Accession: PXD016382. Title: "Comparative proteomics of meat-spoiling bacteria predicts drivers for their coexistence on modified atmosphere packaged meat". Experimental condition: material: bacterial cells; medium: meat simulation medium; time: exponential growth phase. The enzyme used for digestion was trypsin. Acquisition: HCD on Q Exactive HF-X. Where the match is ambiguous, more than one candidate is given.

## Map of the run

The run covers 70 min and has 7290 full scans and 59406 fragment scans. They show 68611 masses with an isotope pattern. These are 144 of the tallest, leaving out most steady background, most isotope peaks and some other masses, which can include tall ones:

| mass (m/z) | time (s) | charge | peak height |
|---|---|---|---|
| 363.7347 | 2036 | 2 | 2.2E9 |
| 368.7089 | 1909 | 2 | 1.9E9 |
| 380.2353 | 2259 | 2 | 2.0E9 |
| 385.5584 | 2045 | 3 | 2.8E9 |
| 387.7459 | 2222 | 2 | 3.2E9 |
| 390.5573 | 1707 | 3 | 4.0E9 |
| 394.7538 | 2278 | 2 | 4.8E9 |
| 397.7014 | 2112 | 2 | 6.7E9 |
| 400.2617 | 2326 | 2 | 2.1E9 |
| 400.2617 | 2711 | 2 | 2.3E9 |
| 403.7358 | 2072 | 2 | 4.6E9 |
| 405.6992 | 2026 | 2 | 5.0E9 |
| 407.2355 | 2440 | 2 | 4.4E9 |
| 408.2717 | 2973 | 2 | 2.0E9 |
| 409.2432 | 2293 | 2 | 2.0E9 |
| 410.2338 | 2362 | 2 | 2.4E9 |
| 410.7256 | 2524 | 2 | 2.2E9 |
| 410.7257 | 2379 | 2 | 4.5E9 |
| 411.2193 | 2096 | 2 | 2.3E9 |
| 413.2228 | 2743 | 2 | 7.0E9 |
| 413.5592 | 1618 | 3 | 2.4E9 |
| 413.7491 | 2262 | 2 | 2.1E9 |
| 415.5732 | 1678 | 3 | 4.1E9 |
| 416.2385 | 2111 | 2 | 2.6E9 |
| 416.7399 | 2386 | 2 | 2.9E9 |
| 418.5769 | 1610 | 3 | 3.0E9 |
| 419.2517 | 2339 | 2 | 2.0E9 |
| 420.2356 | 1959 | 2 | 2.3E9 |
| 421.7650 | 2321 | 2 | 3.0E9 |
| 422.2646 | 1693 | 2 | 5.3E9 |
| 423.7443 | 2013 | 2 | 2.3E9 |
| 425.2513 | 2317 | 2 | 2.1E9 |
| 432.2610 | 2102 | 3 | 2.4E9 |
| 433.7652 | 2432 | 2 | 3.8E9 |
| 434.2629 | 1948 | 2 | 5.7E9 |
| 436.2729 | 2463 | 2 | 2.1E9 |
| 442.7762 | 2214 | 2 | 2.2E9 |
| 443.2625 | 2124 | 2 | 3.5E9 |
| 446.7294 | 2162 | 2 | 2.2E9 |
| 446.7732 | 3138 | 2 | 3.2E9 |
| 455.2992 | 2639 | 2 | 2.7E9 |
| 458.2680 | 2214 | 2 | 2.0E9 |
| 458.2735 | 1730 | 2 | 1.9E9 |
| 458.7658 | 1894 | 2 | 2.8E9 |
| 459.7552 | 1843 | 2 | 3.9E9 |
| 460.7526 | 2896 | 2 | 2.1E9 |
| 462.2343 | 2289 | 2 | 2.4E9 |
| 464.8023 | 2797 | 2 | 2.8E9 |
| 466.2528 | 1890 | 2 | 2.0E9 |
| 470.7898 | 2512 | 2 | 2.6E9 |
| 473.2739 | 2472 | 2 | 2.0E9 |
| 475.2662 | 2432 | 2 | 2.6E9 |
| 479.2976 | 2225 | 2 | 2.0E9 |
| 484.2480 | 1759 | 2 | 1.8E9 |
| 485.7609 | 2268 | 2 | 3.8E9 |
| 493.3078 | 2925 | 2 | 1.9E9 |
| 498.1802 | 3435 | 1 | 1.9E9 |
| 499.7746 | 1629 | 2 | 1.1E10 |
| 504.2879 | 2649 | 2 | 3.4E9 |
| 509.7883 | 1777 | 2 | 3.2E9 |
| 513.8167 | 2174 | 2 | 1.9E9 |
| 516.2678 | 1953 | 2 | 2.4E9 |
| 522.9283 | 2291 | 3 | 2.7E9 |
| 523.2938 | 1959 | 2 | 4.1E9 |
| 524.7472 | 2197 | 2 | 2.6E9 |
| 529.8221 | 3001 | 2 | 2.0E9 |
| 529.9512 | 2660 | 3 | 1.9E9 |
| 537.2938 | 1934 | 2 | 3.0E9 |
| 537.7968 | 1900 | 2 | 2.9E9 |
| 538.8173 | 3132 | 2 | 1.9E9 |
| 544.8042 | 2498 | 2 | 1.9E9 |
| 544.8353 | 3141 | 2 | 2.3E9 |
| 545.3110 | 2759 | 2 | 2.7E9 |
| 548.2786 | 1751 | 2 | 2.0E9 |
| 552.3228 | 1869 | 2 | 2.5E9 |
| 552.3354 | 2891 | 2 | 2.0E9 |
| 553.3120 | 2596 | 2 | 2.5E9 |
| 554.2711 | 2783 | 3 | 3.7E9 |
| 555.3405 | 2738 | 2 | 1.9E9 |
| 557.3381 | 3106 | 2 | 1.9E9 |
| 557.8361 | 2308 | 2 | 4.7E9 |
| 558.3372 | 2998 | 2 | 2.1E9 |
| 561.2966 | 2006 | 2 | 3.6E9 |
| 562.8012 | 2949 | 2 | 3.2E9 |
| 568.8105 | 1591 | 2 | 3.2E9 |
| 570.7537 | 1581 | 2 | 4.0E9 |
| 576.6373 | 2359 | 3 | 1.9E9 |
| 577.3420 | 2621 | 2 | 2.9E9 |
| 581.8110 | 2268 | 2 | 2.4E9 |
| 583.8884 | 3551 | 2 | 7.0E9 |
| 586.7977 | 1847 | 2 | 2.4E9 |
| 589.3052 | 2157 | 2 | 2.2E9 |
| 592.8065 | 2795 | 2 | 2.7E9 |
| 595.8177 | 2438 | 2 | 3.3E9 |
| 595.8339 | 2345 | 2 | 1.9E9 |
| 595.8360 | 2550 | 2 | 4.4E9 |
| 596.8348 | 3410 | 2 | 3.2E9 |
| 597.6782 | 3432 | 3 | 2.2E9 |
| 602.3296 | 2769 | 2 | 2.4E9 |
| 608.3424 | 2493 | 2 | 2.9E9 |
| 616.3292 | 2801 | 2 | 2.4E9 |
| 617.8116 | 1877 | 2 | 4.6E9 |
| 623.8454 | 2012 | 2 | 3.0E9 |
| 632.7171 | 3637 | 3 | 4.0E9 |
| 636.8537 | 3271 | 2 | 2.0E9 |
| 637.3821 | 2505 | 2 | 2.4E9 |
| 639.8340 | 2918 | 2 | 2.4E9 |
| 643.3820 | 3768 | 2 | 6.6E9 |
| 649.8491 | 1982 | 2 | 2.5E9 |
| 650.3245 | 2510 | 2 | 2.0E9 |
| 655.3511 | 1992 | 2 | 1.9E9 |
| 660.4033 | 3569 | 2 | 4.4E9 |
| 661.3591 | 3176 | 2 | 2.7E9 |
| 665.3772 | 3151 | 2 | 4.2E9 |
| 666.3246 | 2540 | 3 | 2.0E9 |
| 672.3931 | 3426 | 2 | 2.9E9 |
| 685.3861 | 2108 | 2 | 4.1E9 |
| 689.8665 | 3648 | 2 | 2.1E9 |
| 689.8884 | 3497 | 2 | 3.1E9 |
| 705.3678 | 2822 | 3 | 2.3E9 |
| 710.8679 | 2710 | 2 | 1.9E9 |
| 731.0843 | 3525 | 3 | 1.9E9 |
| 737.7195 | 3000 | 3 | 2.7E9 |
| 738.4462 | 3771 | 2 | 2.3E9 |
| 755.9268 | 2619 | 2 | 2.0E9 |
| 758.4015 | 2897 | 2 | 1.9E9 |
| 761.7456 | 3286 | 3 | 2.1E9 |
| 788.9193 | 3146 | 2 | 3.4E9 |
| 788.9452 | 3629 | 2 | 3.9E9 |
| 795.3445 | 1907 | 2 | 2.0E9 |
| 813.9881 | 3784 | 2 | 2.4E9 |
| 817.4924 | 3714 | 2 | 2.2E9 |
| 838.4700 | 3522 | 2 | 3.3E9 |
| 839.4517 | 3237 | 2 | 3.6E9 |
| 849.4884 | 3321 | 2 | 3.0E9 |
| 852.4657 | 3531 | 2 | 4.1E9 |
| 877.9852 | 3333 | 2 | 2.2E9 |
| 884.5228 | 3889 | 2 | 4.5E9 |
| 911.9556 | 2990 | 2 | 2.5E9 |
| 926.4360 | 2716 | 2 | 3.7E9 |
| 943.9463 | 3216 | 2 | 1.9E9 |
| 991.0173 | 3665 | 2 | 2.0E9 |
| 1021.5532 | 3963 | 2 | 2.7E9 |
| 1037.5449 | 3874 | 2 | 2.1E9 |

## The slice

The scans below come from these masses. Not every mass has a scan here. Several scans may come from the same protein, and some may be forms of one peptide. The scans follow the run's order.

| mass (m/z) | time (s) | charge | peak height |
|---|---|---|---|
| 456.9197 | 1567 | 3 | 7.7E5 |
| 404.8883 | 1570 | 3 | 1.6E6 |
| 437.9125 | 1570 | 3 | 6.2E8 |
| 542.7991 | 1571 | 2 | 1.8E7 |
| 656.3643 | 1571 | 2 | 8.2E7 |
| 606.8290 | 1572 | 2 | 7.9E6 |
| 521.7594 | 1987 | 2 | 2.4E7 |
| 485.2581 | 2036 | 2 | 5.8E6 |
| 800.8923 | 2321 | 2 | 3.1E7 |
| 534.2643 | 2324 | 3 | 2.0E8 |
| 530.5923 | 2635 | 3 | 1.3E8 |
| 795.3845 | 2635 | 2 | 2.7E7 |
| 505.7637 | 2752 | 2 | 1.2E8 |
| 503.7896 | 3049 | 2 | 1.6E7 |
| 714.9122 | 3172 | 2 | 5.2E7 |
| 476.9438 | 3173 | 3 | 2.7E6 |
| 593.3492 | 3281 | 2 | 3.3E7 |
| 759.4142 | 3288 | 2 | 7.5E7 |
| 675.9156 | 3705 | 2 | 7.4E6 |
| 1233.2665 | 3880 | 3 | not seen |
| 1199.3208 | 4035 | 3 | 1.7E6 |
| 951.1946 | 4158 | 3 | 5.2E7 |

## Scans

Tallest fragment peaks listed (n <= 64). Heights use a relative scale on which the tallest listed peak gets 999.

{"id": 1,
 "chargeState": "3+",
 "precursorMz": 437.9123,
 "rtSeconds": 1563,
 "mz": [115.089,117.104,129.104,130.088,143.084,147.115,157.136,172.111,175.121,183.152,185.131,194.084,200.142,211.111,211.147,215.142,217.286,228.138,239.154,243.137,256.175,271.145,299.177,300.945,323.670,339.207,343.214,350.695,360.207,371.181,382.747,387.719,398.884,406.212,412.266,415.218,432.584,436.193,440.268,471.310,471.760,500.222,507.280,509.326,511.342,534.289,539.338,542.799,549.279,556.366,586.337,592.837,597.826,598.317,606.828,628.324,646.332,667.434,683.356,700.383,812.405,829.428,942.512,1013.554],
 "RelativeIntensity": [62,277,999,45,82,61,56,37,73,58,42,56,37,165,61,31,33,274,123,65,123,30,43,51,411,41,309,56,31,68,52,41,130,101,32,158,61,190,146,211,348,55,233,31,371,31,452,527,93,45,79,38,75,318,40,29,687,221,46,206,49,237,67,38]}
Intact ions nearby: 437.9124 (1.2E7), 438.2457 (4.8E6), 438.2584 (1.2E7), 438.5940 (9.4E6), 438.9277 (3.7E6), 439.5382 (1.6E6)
Match: VQAALENDKPAR (near certain, 99%)
Protein: Ribosome-binding ATPase YchF (engD, A0A1D2KFK5)
Interpreted peaks:
- 175.121: y1
- 343.214: y3
- 172.111: y3²⁺
- 471.310: y4
- 586.337: y5
- 700.383: y6
- 350.695: y6²⁺
- 829.428: y7
- 415.218: y7²⁺
- 942.512: y8
- 471.760: y8²⁺
- 1013.554: y9
- 507.280: y9²⁺
- 542.799: y10²⁺
- 606.828: y11²⁺
- 228.138: b2
- 299.177: b3
- 683.356: y6-NH3
- 812.405: y7-NH3
- 406.212: y7-H2O²⁺
- 534.289: y10-NH3²⁺
- 597.826: y11-H2O²⁺
- 598.317: y11-NH3²⁺
- 211.111: b2-NH3
- 200.142: a2
- 115.089: int AA-CO
- 143.084: int AA
- 157.136: int AL-CO
- 185.131: int AL
- 215.142: int LE-CO
- 243.137: int LE
- 271.145: int QAA
Probably mixed in: VRPSVKPIC[Carbamidomethyl]EK, charge 3, m/z 438.26; its peaks: y1 147.115, y3 436.193, b4 440.268, b5 539.338, y4 549.279, y5 646.332, b6 667.434

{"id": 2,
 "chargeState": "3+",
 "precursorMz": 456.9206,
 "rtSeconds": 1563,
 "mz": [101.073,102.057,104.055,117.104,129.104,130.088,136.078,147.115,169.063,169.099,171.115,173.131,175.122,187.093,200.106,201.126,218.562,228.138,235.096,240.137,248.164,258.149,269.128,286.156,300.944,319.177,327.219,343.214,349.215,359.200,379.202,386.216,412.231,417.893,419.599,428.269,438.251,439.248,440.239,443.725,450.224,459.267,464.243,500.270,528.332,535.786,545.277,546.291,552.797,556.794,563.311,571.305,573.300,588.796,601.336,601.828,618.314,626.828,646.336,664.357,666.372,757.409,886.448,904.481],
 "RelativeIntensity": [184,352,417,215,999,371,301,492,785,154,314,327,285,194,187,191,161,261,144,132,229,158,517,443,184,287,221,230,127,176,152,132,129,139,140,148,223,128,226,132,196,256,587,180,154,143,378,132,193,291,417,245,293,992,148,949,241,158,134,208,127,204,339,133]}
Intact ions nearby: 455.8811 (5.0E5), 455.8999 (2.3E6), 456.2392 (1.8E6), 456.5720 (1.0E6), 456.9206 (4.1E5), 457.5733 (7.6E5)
Relative to scan 1, the neutral mass is about 57.02 Da heavier. Recurring here: scan 1's b2, y1 and y3. Shifted by that mass, divided by the ion's charge: scan 1's y4 to 528.332, y6 to 757.409, y6²⁺ to 379.202, y7 to 886.448, y7²⁺ to 443.725.
Match: VQAALENDK[Carbamidomethyl]PAR (likely, 75%)
Protein: Ribosome-binding ATPase YchF (engD, A0A1D2KFK5), if the peptide is right
Interpreted peaks:
- 175.122: y1
- 343.214: y3
- 528.332: y4
- 757.409: y6
- 379.202: y6²⁺
- 886.448: y7
- 443.725: y7²⁺
- 500.270: y8²⁺
- 535.786: y9²⁺
- 571.305: y10²⁺
- 228.138: b2
- 626.828: y11-NH3²⁺
- 588.796: b11-H2O²⁺
- 101.073: imm(Q)
- 102.057: imm(E)

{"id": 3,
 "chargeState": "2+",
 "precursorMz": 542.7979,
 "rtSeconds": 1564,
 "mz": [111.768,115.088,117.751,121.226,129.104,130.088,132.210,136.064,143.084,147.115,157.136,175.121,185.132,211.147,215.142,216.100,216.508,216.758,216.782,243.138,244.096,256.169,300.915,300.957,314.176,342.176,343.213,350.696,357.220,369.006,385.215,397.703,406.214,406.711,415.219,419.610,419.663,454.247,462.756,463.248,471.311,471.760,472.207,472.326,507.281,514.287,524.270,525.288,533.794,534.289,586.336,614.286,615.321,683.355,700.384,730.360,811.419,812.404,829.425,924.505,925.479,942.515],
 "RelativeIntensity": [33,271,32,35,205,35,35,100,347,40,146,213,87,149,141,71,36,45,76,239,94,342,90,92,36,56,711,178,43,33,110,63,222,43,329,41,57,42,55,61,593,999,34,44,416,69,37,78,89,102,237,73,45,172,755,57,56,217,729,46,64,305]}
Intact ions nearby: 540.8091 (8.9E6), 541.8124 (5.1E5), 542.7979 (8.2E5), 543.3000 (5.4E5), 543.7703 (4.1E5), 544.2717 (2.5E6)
Relative to scan 1, this peptide measures about 227.13 Da lighter. The two peak together, so the shorter may have broken off the longer in the ion source. Shared peaks include scan 1's y5, y6, y6²⁺, y7, y7²⁺, y8, y8²⁺ and y9²⁺.
Match: AALENDKPAR (near certain, 99%)
Protein: Ribosome-binding ATPase YchF (engD, A0A1D2KFK5)
Interpreted peaks:
- 175.121: y1
- 343.213: y3
- 471.311: y4
- 586.336: y5
- 700.384: y6
- 350.696: y6²⁺
- 829.425: y7
- 415.219: y7²⁺
- 942.515: y8
- 471.760: y8²⁺
- 507.281: y9²⁺
- 143.084: b2
- 256.169: b3
- 385.215: b4
- 614.286: b6
- 683.355: y6-NH3
- 811.419: y7-H2O
- 812.404: y7-NH3
- 406.214: y7-H2O²⁺
- 924.505: y8-H2O
- 925.479: y8-NH3
- 462.756: y8-H2O²⁺
- 463.248: y8-NH3²⁺
- 115.088: a2
- 357.220: a4
- 533.794: p-H2O²⁺
- 534.289: p-NH3²⁺
- 157.136: int AL-CO
- 185.132: int AL
- 215.142: int LE-CO
- 216.100: int EN-CO
- 243.138: int LE
- 244.096: int EN
- 314.176: int ALE
- 472.207: int LEND

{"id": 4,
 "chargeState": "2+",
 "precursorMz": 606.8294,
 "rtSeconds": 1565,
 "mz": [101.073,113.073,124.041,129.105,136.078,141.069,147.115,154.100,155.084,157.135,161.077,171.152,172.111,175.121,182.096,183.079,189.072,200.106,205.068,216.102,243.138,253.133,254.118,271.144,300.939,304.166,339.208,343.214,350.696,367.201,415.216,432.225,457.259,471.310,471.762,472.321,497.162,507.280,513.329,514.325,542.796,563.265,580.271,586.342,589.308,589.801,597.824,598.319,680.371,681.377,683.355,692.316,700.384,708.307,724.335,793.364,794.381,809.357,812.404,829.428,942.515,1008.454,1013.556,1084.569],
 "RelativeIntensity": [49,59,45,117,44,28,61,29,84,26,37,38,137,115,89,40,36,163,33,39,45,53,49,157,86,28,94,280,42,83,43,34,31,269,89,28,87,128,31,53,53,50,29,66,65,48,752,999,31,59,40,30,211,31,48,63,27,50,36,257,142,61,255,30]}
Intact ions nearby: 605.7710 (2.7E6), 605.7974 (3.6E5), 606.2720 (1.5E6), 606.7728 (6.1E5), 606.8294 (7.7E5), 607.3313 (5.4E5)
Relative to scan 1, this peptide measures about 99.07 Da lighter. The two peak together, so the shorter may have broken off the longer in the ion source. Shared peaks include that scan's y6²⁺, y7, y7²⁺, y8, y8²⁺, y9, y9²⁺ and y10²⁺. Moved by the same mass: that scan's b3 to 200.106 (b2 here).
Match: QAALENDKPAR (near certain, 99%)
Protein: Ribosome-binding ATPase YchF (engD, A0A1D2KFK5)
Interpreted peaks:
- 175.121: y1
- 343.214: y3
- 471.310: y4
- 586.342: y5
- 700.384: y6
- 350.696: y6²⁺
- 829.428: y7
- 415.216: y7²⁺
- 942.515: y8
- 471.762: y8²⁺
- 1013.556: y9
- 507.280: y9²⁺
- 542.796: y10²⁺
- 200.106: b2
- 271.144: b3
- 683.355: y6-NH3
- 812.404: y7-NH3
- 182.096: b2-H2O
- 183.079: b2-NH3
- 253.133: b3-H2O
- 254.118: b3-NH3
- 367.201: b4-NH3
- 724.335: b7-H2O
- 101.073: a1
- 172.111: a2
- 597.824: p-H2O²⁺
- 598.319: p-NH3²⁺
- 243.138: int LE

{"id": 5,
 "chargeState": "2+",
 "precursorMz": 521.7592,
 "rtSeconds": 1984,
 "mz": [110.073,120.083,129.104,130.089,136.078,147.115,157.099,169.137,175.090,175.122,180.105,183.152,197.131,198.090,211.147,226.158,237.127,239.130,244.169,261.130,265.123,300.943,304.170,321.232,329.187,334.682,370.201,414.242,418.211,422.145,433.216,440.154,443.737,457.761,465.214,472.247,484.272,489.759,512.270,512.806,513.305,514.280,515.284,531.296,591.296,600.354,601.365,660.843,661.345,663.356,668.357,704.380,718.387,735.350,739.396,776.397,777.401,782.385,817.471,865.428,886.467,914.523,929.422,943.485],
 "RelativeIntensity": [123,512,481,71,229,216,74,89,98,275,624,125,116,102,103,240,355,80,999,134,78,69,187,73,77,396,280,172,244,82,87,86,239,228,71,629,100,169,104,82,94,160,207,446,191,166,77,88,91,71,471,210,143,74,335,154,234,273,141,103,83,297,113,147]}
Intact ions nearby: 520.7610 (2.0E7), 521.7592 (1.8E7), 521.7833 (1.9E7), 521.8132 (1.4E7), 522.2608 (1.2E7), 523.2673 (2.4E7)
Match: LM[Oxidation]EM[Oxidation]YVPK (near certain, 99%)
Protein: Ribosome-binding ATPase YchF (engD, A0A1D2KFK5)
Interpreted peaks:
- 147.115: y1
- 244.169: y2
- 782.385: y6
- 929.422: y7
- 465.214: y7²⁺
- 261.130: b2
- 129.104: y1-H2O
- 130.089: y1-NH3
- 226.158: y2-H2O
- 718.387: y6-CH4SO
- 865.428: y7-CH4SO
- 433.216: y7-CH4SO²⁺
- 197.131: b2-CH4SO
- 735.350: b6-CH4SO
- 489.759: p-CH4SO²⁺
- 136.078: imm(Y)

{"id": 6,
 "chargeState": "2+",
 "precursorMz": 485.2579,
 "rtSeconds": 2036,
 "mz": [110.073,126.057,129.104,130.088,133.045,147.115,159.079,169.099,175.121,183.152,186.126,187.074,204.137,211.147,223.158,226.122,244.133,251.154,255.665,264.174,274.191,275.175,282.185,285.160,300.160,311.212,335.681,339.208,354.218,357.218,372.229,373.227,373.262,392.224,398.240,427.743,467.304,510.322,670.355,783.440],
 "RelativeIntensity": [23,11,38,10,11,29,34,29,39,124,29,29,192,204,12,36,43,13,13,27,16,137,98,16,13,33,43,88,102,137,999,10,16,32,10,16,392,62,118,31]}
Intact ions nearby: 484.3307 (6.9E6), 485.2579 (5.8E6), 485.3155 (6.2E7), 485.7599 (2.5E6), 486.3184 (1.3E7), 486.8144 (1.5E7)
Match: DAIC[Carbamidomethyl]HVVR (very likely, 90%)
Protein: Ribosome-binding ATPase YchF (engD, A0A1D2KFK5)
Interpreted peaks:
- 175.121: y1
- 274.191: y2
- 373.262: y3
- 510.322: y4
- 255.665: y4²⁺
- 670.355: y5
- 335.681: y5²⁺
- 783.440: y6
- 392.224: y6²⁺
- 427.743: y7²⁺
- 187.074: b2
- 300.160: b3
- 159.079: a2
- 110.073: imm(H)
- 133.045: imm(C(cam))

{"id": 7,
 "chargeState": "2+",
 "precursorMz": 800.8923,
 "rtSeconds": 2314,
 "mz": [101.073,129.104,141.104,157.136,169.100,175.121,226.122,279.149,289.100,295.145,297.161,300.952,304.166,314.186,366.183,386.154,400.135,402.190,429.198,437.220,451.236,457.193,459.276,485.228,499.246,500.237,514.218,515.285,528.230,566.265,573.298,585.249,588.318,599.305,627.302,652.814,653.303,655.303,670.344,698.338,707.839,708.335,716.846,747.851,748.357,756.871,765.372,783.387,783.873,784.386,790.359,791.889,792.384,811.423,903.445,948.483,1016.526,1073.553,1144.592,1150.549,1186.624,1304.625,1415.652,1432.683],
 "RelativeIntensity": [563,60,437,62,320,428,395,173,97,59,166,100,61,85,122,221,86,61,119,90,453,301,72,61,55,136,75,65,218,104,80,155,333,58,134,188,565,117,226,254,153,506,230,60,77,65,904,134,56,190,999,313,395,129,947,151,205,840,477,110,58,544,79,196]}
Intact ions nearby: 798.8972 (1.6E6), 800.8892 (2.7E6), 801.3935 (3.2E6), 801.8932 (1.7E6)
Match: APQC[Carbamidomethyl]AGIIHSDFER (near certain, 99%)
Protein: Ribosome-binding ATPase YchF (engD, A0A1D2KFK5)
Interpreted peaks:
- 175.121: y1
- 304.166: y2
- 451.236: y3
- 566.265: y4
- 653.303: y5
- 790.359: y6
- 903.445: y7
- 1016.526: y8
- 1073.553: y9
- 1144.592: y10
- 1304.625: y11
- 652.814: y11²⁺
- 1432.683: y12
- 716.846: y12²⁺
- 765.372: y13²⁺
- 169.100: b2
- 297.161: b3
- 457.193: b4
- 528.230: b5
- 585.249: b6
- 698.338: b7
- 811.423: b8
- 948.483: b9
- 1150.549: b11
- 1415.652: y12-NH3
- 707.839: y12-H2O²⁺
- 708.335: y12-NH3²⁺
- 279.149: b3-H2O
- 141.104: a2
- 429.198: a4
- 500.237: a5
- 670.344: a7
- 791.889: p-H2O²⁺
- 792.384: p-NH3²⁺
- 226.122: int PQ
- 289.100: int QC[Carbamidomethyl]
- 386.154: int PQC[Carbamidomethyl]
- 514.218: int PQC[Carbamidomethyl]AG
- 627.302: int PQC[Carbamidomethyl]AGI
- 101.073: imm(Q)

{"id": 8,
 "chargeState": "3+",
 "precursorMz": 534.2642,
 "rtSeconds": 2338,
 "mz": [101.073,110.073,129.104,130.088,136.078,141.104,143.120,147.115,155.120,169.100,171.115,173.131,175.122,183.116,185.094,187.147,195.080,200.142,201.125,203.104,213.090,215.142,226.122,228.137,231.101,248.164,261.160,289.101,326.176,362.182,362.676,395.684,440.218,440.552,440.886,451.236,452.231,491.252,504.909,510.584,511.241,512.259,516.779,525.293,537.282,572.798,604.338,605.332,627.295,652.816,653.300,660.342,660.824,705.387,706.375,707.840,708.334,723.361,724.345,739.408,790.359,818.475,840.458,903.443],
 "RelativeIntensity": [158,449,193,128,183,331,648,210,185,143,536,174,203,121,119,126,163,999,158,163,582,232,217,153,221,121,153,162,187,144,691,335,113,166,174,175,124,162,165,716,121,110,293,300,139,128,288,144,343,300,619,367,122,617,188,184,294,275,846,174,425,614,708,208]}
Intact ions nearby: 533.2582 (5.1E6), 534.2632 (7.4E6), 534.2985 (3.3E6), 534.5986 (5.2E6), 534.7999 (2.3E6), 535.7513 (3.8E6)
The same neutral mass as scan 7, in a different charge state and at about the same time. The peaks in common include scan 7's b2, y1, y3, y5, y6, y7 and y11²⁺.
Match: APQC[Carbamidomethyl]AGIIHSDFER (near certain, 99%)
Protein: Ribosome-binding ATPase YchF (engD, A0A1D2KFK5)
Interpreted peaks:
- 175.122: y1
- 451.236: y3
- 226.122: y3²⁺
- 653.300: y5
- 790.359: y6
- 395.684: y6²⁺
- 903.443: y7
- 452.231: y7²⁺
- 537.282: y9²⁺
- 572.798: y10²⁺
- 652.816: y11²⁺
- 510.584: y13³⁺
- 169.100: b2
- 707.840: y12-H2O²⁺
- 708.334: y12-NH3²⁺
- 141.104: a2
- 289.101: int C[Carbamidomethyl]AG
- 101.073: imm(Q)
- 110.073: imm(H)

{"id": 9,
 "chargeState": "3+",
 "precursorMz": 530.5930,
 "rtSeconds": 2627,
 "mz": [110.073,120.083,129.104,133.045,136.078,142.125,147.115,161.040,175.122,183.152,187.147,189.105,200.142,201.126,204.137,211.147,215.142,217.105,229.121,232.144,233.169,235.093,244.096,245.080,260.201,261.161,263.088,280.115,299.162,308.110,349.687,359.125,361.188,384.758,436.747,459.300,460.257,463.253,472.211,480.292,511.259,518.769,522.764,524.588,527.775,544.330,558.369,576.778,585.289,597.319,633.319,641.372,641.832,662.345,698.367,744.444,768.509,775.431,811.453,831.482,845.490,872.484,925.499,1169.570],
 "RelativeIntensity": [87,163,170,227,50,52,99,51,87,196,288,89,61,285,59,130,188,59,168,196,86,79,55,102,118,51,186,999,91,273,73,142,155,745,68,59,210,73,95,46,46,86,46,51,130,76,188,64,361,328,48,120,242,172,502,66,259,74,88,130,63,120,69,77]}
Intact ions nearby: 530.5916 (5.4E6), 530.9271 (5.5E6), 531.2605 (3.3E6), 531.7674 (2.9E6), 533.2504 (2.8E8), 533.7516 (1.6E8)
Match: C[Carbamidomethyl]FIDENITHVEGR (near certain, 99%)
Protein: Ribosome-binding ATPase YchF (engD, A0A1D2KFK5)
Interpreted peaks:
- 175.122: y1
- 232.144: y2
- 361.188: y3
- 460.257: y4
- 597.319: y5
- 299.162: y5²⁺
- 698.367: y6
- 349.687: y6²⁺
- 811.453: y7
- 925.499: y8
- 463.253: y8²⁺
- 527.775: y9²⁺
- 1169.570: y10
- 585.289: y10²⁺
- 641.832: y11²⁺
- 308.110: b2
- 518.769: y9-H2O²⁺
- 576.778: y10-NH3²⁺
- 633.319: y11-NH3²⁺
- 133.045: a1
- 280.115: a2
- 524.588: p-H2O³⁺
- 187.147: int IT-CO
- 201.126: int ID-CO
- 215.142: int IT
- 229.121: int ID
- 244.096: int EN
- 245.080: int DE
- 359.125: int DEN
- 472.211: int IDEN
- 110.073: imm(H)
- 120.083: imm(F)

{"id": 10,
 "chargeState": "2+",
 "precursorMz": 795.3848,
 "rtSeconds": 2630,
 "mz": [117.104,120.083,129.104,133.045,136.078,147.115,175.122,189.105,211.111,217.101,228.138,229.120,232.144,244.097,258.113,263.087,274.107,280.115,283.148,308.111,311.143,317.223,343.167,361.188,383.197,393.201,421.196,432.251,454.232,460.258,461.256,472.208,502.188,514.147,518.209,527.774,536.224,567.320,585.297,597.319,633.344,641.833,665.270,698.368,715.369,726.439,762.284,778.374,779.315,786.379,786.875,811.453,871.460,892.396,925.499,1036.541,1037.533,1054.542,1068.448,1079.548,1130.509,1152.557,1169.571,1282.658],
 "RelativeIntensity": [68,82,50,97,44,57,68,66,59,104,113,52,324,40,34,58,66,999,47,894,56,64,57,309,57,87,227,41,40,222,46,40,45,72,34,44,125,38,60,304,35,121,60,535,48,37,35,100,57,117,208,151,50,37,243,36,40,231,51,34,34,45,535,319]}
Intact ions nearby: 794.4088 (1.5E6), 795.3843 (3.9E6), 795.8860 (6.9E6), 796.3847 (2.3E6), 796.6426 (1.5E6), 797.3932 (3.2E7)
The same neutral mass as scan 9, in a different charge state and at about the same time. Recurring here: that scan's y4, y5, y6, y7, y8, y9²⁺, y10 and y11²⁺.
Match: C[Carbamidomethyl]FIDENITHVEGR (near certain, 99%)
Protein: Ribosome-binding ATPase YchF (engD, A0A1D2KFK5)
Interpreted peaks:
- 175.122: y1
- 232.144: y2
- 361.188: y3
- 460.258: y4
- 597.319: y5
- 698.368: y6
- 811.453: y7
- 925.499: y8
- 1054.542: y9
- 527.774: y9²⁺
- 1169.571: y10
- 1282.658: y11
- 641.833: y11²⁺
- 715.369: y12²⁺
- 308.111: b2
- 421.196: b3
- 536.224: b4
- 665.270: b5
- 779.315: b6
- 892.396: b7
- 1130.509: b9
- 1036.541: y9-H2O
- 518.209: b4-H2O
- 762.284: b6-NH3
- 133.045: a1
- 280.115: a2
- 393.201: a3
- 786.379: p-H2O²⁺
- 786.875: p-NH3²⁺
- 228.138: int NI
- 229.120: int ID
- 244.097: int EN
- 472.208: int IDEN
- 120.083: imm(F)

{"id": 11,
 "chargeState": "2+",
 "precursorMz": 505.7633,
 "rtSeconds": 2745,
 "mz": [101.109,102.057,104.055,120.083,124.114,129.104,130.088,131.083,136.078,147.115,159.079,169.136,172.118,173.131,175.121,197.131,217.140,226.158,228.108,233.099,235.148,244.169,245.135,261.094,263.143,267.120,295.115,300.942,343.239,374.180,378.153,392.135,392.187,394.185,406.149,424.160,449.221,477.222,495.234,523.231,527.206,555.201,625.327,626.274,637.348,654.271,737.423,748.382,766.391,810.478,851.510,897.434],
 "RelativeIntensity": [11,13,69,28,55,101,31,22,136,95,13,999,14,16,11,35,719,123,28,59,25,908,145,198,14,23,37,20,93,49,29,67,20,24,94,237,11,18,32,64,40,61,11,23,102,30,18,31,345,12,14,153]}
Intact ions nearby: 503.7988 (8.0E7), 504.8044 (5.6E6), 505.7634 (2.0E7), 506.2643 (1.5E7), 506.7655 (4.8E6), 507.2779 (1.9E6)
Against scan 5, this peptide measures about 31.99 Da lighter. Recurring here: scan 5's y1 and y2. Shifted by that mass, divided by the ion's charge: scan 5's y7 to 897.434, y7²⁺ to 449.221.
Match: LMEMYVPK (near certain, 99%)
Protein: Ribosome-binding ATPase YchF (engD, A0A1D2KFK5)
Interpreted peaks:
- 147.115: y1
- 244.169: y2
- 343.239: y3
- 637.348: y5
- 766.391: y6
- 897.434: y7
- 449.221: y7²⁺
- 245.135: b2
- 374.180: b3
- 129.104: y1-H2O
- 130.088: y1-NH3
- 226.158: y2-H2O
- 748.382: y6-H2O
- 217.140: a2
- 169.136: int VP-CO
- 197.131: int VP
- 233.099: int ME-CO
- 235.148: int YV-CO
- 261.094: int ME
- 263.143: int YV
- 267.120: int MY-CO
- 295.115: int MY
- 392.135: int MEM
- 394.185: int MYV
- 406.149: int EMY-H2O
- 424.160: int EMY
- 523.231: int EMYV
- 555.201: int MEMY
- 101.109: imm(K)
- 102.057: imm(E)
- 104.055: imm(M)
- 136.078: imm(Y)

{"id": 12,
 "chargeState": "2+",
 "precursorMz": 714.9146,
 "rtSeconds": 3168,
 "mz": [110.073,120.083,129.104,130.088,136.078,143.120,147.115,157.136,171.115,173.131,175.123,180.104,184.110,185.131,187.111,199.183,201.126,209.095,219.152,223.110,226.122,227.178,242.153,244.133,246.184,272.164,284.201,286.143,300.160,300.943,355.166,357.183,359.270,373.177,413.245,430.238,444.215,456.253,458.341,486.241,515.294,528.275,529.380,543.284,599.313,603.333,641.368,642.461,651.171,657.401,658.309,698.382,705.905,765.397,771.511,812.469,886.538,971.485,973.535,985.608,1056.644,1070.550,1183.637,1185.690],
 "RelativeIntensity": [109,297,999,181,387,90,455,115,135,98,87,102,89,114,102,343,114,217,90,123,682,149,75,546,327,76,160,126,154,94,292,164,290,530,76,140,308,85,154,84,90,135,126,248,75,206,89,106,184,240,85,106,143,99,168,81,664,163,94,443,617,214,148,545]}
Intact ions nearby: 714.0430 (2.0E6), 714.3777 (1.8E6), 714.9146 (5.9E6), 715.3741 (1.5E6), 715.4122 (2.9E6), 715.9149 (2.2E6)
Match: DKEAVDELAVLVK (near certain, 99%)
Protein: Ribosome-binding ATPase YchF (engD, A0A1D2KFK5)
Interpreted peaks:
- 147.115: y1
- 246.184: y2
- 359.270: y3
- 458.341: y4
- 529.380: y5
- 642.461: y6
- 771.511: y7
- 886.538: y8
- 985.608: y9
- 1056.644: y10
- 1185.690: y11
- 657.401: y12²⁺
- 244.133: b2
- 373.177: b3
- 444.215: b4
- 543.284: b5
- 658.309: b6
- 971.485: b9
- 486.241: b9²⁺
- 1070.550: b10
- 1183.637: b11
- 129.104: y1-H2O
- 130.088: y1-NH3
- 226.122: b2-H2O
- 355.166: b3-H2O
- 515.294: a5
- 705.905: p-H2O²⁺
- 143.120: int AV-CO
- 157.136: int LA-CO
- 171.115: int AV
- 185.131: int LA
- 284.201: int LAV
- 286.143: int AVD
- 300.160: int EAV
- 413.245: int ELAV

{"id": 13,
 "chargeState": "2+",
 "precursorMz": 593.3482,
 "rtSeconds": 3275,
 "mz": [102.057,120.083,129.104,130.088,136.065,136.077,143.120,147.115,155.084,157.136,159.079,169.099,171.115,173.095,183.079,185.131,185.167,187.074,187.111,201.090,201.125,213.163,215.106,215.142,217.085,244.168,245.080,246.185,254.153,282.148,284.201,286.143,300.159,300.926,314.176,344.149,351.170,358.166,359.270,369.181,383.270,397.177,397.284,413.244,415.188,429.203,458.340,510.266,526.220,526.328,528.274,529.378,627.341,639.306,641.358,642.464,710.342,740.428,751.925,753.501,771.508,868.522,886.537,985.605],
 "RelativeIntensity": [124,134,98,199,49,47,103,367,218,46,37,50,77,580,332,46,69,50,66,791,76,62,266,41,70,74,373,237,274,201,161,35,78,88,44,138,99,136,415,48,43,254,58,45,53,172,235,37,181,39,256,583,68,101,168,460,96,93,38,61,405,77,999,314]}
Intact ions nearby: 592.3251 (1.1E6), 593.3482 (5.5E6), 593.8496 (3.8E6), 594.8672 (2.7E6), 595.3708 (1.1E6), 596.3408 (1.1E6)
Compared with scan 12, the neutral mass is about 243.13 Da lighter. Recurring here: that scan's y2, y3, y4, y5, y6, y7, y8 and y9. Moved by the same mass: that scan's b5 to 300.159 (b3 here).
Match: EAVDELAVLVK (near certain, 99%)
Protein: Ribosome-binding ATPase YchF (engD, A0A1D2KFK5)
Interpreted peaks:
- 147.115: y1
- 246.185: y2
- 359.270: y3
- 458.340: y4
- 529.378: y5
- 642.464: y6
- 771.508: y7
- 886.537: y8
- 985.605: y9
- 201.090: b2
- 300.159: b3
- 415.188: b4
- 129.104: y1-H2O
- 130.088: y1-NH3
- 753.501: y7-H2O
- 868.522: y8-H2O
- 183.079: b2-H2O
- 282.148: b3-H2O
- 397.177: b4-H2O
- 526.220: b5-H2O
- 639.306: b6-H2O
- 710.342: b7-H2O
- 102.057: a1
- 173.095: a2
- 143.120: int AV-CO
- 157.136: int LA-CO
- 171.115: int AV
- 185.131: int LA
- 185.167: int VL-CO
- 187.111: int VD-CO
- 213.163: int VL
- 215.106: int VD
- 217.085: int DE-CO
- 245.080: int DE
- 284.201: int LAV
- 286.143: int AVD
- 314.176: int ELA
- 344.149: int VDE
- 358.166: int DEL
- 383.270: int AVLV
- 397.284: int LAVL
- 413.244: int ELAV
- 429.203: int DELA

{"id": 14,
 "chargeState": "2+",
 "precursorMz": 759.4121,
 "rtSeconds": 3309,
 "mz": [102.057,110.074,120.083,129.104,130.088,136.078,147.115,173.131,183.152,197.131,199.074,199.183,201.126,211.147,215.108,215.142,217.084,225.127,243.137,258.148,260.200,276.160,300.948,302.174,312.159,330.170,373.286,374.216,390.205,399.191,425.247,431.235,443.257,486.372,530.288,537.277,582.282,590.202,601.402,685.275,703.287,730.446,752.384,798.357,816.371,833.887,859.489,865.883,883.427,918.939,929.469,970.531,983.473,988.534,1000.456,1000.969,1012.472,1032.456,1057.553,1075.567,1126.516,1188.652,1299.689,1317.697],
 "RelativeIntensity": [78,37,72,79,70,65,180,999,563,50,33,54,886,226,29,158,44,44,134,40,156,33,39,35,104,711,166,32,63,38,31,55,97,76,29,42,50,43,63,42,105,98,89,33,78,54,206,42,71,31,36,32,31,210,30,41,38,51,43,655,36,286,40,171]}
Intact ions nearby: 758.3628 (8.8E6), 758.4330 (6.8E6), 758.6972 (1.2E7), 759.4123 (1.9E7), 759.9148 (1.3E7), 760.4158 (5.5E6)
Match: SLELSEEEDIILK (near certain, 99%)
Protein: Ribosome-binding ATPase YchF (engD, A0A1D2KFK5)
Interpreted peaks:
- 147.115: y1
- 260.200: y2
- 373.286: y3
- 486.372: y4
- 601.402: y5
- 730.446: y6
- 859.489: y7
- 988.534: y8
- 1075.567: y9
- 1188.652: y10
- 1317.697: y11
- 201.126: b2
- 330.170: b3
- 443.257: b4
- 530.288: b5
- 1032.456: b9
- 129.104: y1-H2O
- 130.088: y1-NH3
- 970.531: y8-H2O
- 1057.553: y9-H2O
- 1299.689: y11-H2O
- 312.159: b3-H2O
- 425.247: b4-H2O
- 173.131: a2
- 302.174: a3
- 199.074: int SE-H2O
- 215.142: int LE-CO
- 217.084: int SE
- 225.127: int LE-H2O
- 243.137: int LE
- 102.057: imm(E)
Probably mixed in: FGSTNEMGIFEMR, charge 2, m/z 759.85; its peaks: y4 582.282, y6 752.384, y7 883.427, y8 1012.472, y9 1126.516

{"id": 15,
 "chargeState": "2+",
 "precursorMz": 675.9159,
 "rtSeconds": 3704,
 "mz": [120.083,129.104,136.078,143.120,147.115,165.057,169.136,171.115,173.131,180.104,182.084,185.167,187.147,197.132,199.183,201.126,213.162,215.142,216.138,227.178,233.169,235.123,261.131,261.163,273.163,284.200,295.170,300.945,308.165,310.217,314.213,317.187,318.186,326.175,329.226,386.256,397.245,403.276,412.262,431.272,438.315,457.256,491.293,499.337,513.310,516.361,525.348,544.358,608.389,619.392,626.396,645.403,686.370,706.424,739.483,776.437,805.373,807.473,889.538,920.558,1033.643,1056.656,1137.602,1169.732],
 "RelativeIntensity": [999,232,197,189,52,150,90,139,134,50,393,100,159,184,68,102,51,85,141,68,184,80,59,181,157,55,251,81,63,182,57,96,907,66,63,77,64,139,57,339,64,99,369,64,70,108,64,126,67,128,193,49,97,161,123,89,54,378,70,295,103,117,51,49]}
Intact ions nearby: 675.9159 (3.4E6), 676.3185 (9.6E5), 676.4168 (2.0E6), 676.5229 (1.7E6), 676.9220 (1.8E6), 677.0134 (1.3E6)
Match: GLFLLTSKPVLY (near certain, 99%)
Protein: Ribosome-binding ATPase YchF (engD, A0A1D2KFK5)
Interpreted peaks:
- 182.084: y1
- 295.170: y2
- 491.293: y4
- 619.392: y5
- 706.424: y6
- 807.473: y7
- 920.558: y8
- 1033.643: y9
- 171.115: b2
- 318.186: b3
- 431.272: b4
- 544.358: b5
- 645.403: b6
- 1056.656: b10
- 143.120: a2
- 403.276: a4
- 516.361: a5
- 169.136: int PV-CO
- 185.167: int VL-CO
- 187.147: int LT-CO
- 197.132: int PV
- 199.183: int LL-CO
- 213.162: int VL
- 215.142: int LT
- 216.138: int SK
- 227.178: int LL
- 233.169: int LF-CO
- 261.163: int LF
- 310.217: int PVL
- 317.187: int TSK
- 412.262: int SKPV
- 438.315: int KPVL
- 120.083: imm(F)
- 136.078: imm(Y)

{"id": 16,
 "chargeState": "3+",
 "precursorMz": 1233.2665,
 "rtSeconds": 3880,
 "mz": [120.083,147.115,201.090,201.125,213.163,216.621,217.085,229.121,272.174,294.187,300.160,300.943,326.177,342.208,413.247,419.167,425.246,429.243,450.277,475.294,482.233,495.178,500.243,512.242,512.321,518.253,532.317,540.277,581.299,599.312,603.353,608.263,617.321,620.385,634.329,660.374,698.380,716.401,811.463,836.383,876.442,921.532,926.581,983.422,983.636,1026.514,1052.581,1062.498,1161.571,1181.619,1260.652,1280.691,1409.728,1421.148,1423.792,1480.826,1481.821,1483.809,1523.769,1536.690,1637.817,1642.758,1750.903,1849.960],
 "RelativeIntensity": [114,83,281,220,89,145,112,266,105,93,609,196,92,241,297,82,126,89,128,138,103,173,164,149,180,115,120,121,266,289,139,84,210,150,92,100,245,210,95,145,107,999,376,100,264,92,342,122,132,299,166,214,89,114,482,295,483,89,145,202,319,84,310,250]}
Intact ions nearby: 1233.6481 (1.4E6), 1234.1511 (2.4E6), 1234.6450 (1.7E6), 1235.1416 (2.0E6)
Match: AEVIVIC[Carbamidomethyl]ASAEEEIAELDEDDKQ[Deamidated]DFLEAMGVEK at M+1 (likely, 75%)
Protein: Ribosome-binding ATPase YchF (engD, A0A1D2KFK5), if the peptide is right
Interpreted peaks:
- 147.115: y1
- 634.329: y6
- 1421.148: y25²⁺
- 1536.690: y27²⁺
- 1642.758: y29²⁺
- 201.090: b2
- 300.160: b3
- 413.247: b4
- 512.321: b5
- 120.083: imm(F)

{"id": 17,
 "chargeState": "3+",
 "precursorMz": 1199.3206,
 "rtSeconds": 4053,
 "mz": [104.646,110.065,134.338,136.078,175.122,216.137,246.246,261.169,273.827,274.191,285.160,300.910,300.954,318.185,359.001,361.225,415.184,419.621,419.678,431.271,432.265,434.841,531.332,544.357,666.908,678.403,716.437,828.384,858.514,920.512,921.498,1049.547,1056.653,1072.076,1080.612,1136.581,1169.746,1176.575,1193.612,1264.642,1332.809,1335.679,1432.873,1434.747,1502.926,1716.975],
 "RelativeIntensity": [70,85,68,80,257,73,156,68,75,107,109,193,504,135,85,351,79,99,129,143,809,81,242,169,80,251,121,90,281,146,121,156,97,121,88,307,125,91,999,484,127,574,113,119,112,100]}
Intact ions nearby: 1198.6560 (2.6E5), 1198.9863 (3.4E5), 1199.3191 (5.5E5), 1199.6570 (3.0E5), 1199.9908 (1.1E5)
Match: GLFLLTSKPVLYVANVAEDEVAAGSENQFVASVR at M+2 (near certain, 99%)
Protein: Ribosome-binding ATPase YchF (engD, A0A1D2KFK5)
Interpreted peaks:
- 175.122: y1
- 274.191: y2
- 361.225: y3
- 432.265: y4
- 531.332: y5
- 678.403: y6
- 920.512: y8
- 1049.547: y9
- 1136.581: y10
- 1193.612: y11
- 1264.642: y12
- 1335.679: y13
- 1434.747: y14
- 318.185: b3
- 431.271: b4
- 544.357: b5
- 1056.653: b10
- 1169.746: b11
- 1332.809: b12
- 666.908: b12²⁺
- 716.437: b13²⁺
- 1502.926: b14
- 858.514: b16²⁺
- 1080.612: b20²⁺
- 1176.575: y11-NH3
- 1072.076: b20-NH3²⁺
- 216.137: int SK
- 285.160: int VAN
- 415.184: int VAED
- 136.078: imm(Y)

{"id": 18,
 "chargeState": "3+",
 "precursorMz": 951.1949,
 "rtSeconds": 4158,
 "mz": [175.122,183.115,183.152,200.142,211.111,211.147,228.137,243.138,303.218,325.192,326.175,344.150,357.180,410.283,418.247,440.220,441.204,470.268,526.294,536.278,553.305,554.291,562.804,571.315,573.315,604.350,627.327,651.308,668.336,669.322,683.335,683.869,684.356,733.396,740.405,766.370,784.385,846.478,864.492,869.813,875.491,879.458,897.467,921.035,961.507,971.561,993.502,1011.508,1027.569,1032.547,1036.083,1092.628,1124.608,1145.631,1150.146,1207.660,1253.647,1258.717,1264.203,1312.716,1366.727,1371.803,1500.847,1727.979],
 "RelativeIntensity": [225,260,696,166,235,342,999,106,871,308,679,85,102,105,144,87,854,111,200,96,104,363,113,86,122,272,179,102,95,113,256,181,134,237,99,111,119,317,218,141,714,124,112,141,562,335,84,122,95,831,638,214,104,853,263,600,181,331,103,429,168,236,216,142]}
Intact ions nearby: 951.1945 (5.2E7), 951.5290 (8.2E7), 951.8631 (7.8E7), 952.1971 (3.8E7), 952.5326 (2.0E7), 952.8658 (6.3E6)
Match: INPLDDIETINLELILADLESVDKR (near certain, 99%)
Protein: Ribosome-binding ATPase YchF (engD, A0A1D2KFK5)
Interpreted peaks:
- 175.122: y1
- 303.218: y2
- 418.247: y3
- 604.350: y5
- 733.396: y6
- 846.478: y7
- 961.507: y8
- 1032.547: y9
- 1145.631: y10
- 573.315: y10²⁺
- 1258.717: y11
- 1371.803: y12
- 1500.847: y13
- 1727.979: y15
- 864.492: y15²⁺
- 921.035: y16²⁺
- 971.561: y17²⁺
- 1036.083: y18²⁺
- 1092.628: y19²⁺
- 1150.146: y20²⁺
- 1207.660: y21²⁺
- 1264.203: y22²⁺
- 1312.716: y23²⁺
- 875.491: y23³⁺
- 228.137: b2
- 325.192: b3
- 553.305: b5
- 668.336: b6
- 1011.508: b9
- 1124.608: b10
- 1027.569: y18-NH3²⁺
- 211.111: b2-NH3
- 536.278: b5-NH3
- 651.308: b6-NH3
- 993.502: b9-H2O
- 200.142: a2
- 183.152: int PL-CO
- 211.147: int PL
- 243.138: int IE
- 326.175: int PLD
- 344.150: int LDD
- 357.180: int NLE
- 440.220: int NPLD
- 441.204: int PLDD
- 470.268: int INLE
- 554.291: int PLDDI
- 683.335: int PLDDIE

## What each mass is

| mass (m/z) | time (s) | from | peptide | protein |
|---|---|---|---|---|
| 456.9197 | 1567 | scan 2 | VQAALENDK[Carbamidomethyl]PAR (uncertain) | engD, if the peptide is right |
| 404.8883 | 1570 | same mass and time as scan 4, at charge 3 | QAALENDKPAR | engD |
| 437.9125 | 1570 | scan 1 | VQAALENDKPAR | engD |
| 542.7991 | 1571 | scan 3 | AALENDKPAR | engD |
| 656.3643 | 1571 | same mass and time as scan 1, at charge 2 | VQAALENDKPAR | engD |
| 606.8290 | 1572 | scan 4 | QAALENDKPAR | engD |
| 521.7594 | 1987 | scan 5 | LM[Oxidation]EM[Oxidation]YVPK | engD |
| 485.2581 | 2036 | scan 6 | DAIC[Carbamidomethyl]HVVR | engD |
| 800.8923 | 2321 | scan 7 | APQC[Carbamidomethyl]AGIIHSDFER | engD |
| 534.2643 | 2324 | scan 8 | APQC[Carbamidomethyl]AGIIHSDFER | engD |
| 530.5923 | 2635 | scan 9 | C[Carbamidomethyl]FIDENITHVEGR | engD |
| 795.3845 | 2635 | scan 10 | C[Carbamidomethyl]FIDENITHVEGR | engD |
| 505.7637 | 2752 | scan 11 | LMEMYVPK | engD |
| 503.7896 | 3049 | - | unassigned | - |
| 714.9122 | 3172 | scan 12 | DKEAVDELAVLVK | engD |
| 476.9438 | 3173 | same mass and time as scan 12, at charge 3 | DKEAVDELAVLVK | engD |
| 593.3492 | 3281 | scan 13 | EAVDELAVLVK | engD |
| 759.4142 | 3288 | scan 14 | SLELSEEEDIILK | engD |
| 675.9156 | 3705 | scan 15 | GLFLLTSKPVLY | engD |
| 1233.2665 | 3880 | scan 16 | AEVIVIC[Carbamidomethyl]ASAEEEIAELDEDDKQ[Deamidated]DFLEAMGVEK at M+1 (uncertain) | engD, if the peptide is right |
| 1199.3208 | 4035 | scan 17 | GLFLLTSKPVLYVANVAEDEVAAGSENQFVASVR at M+2 | engD |
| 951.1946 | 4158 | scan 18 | INPLDDIETINLELILADLESVDKR | engD |

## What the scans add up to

- Scans 1, 3, 4, 5, 6, 7, 8, 9, 10, 11, 12, 13, 14, 15, 17 and 18: 13 peptides of Ribosome-binding ATPase YchF (engD, A0A1D2KFK5). These scans cover residues 54-61, 98-143, 155-226 and 304-317 of its 366 residues. Scans 2 and 16 may belong here too.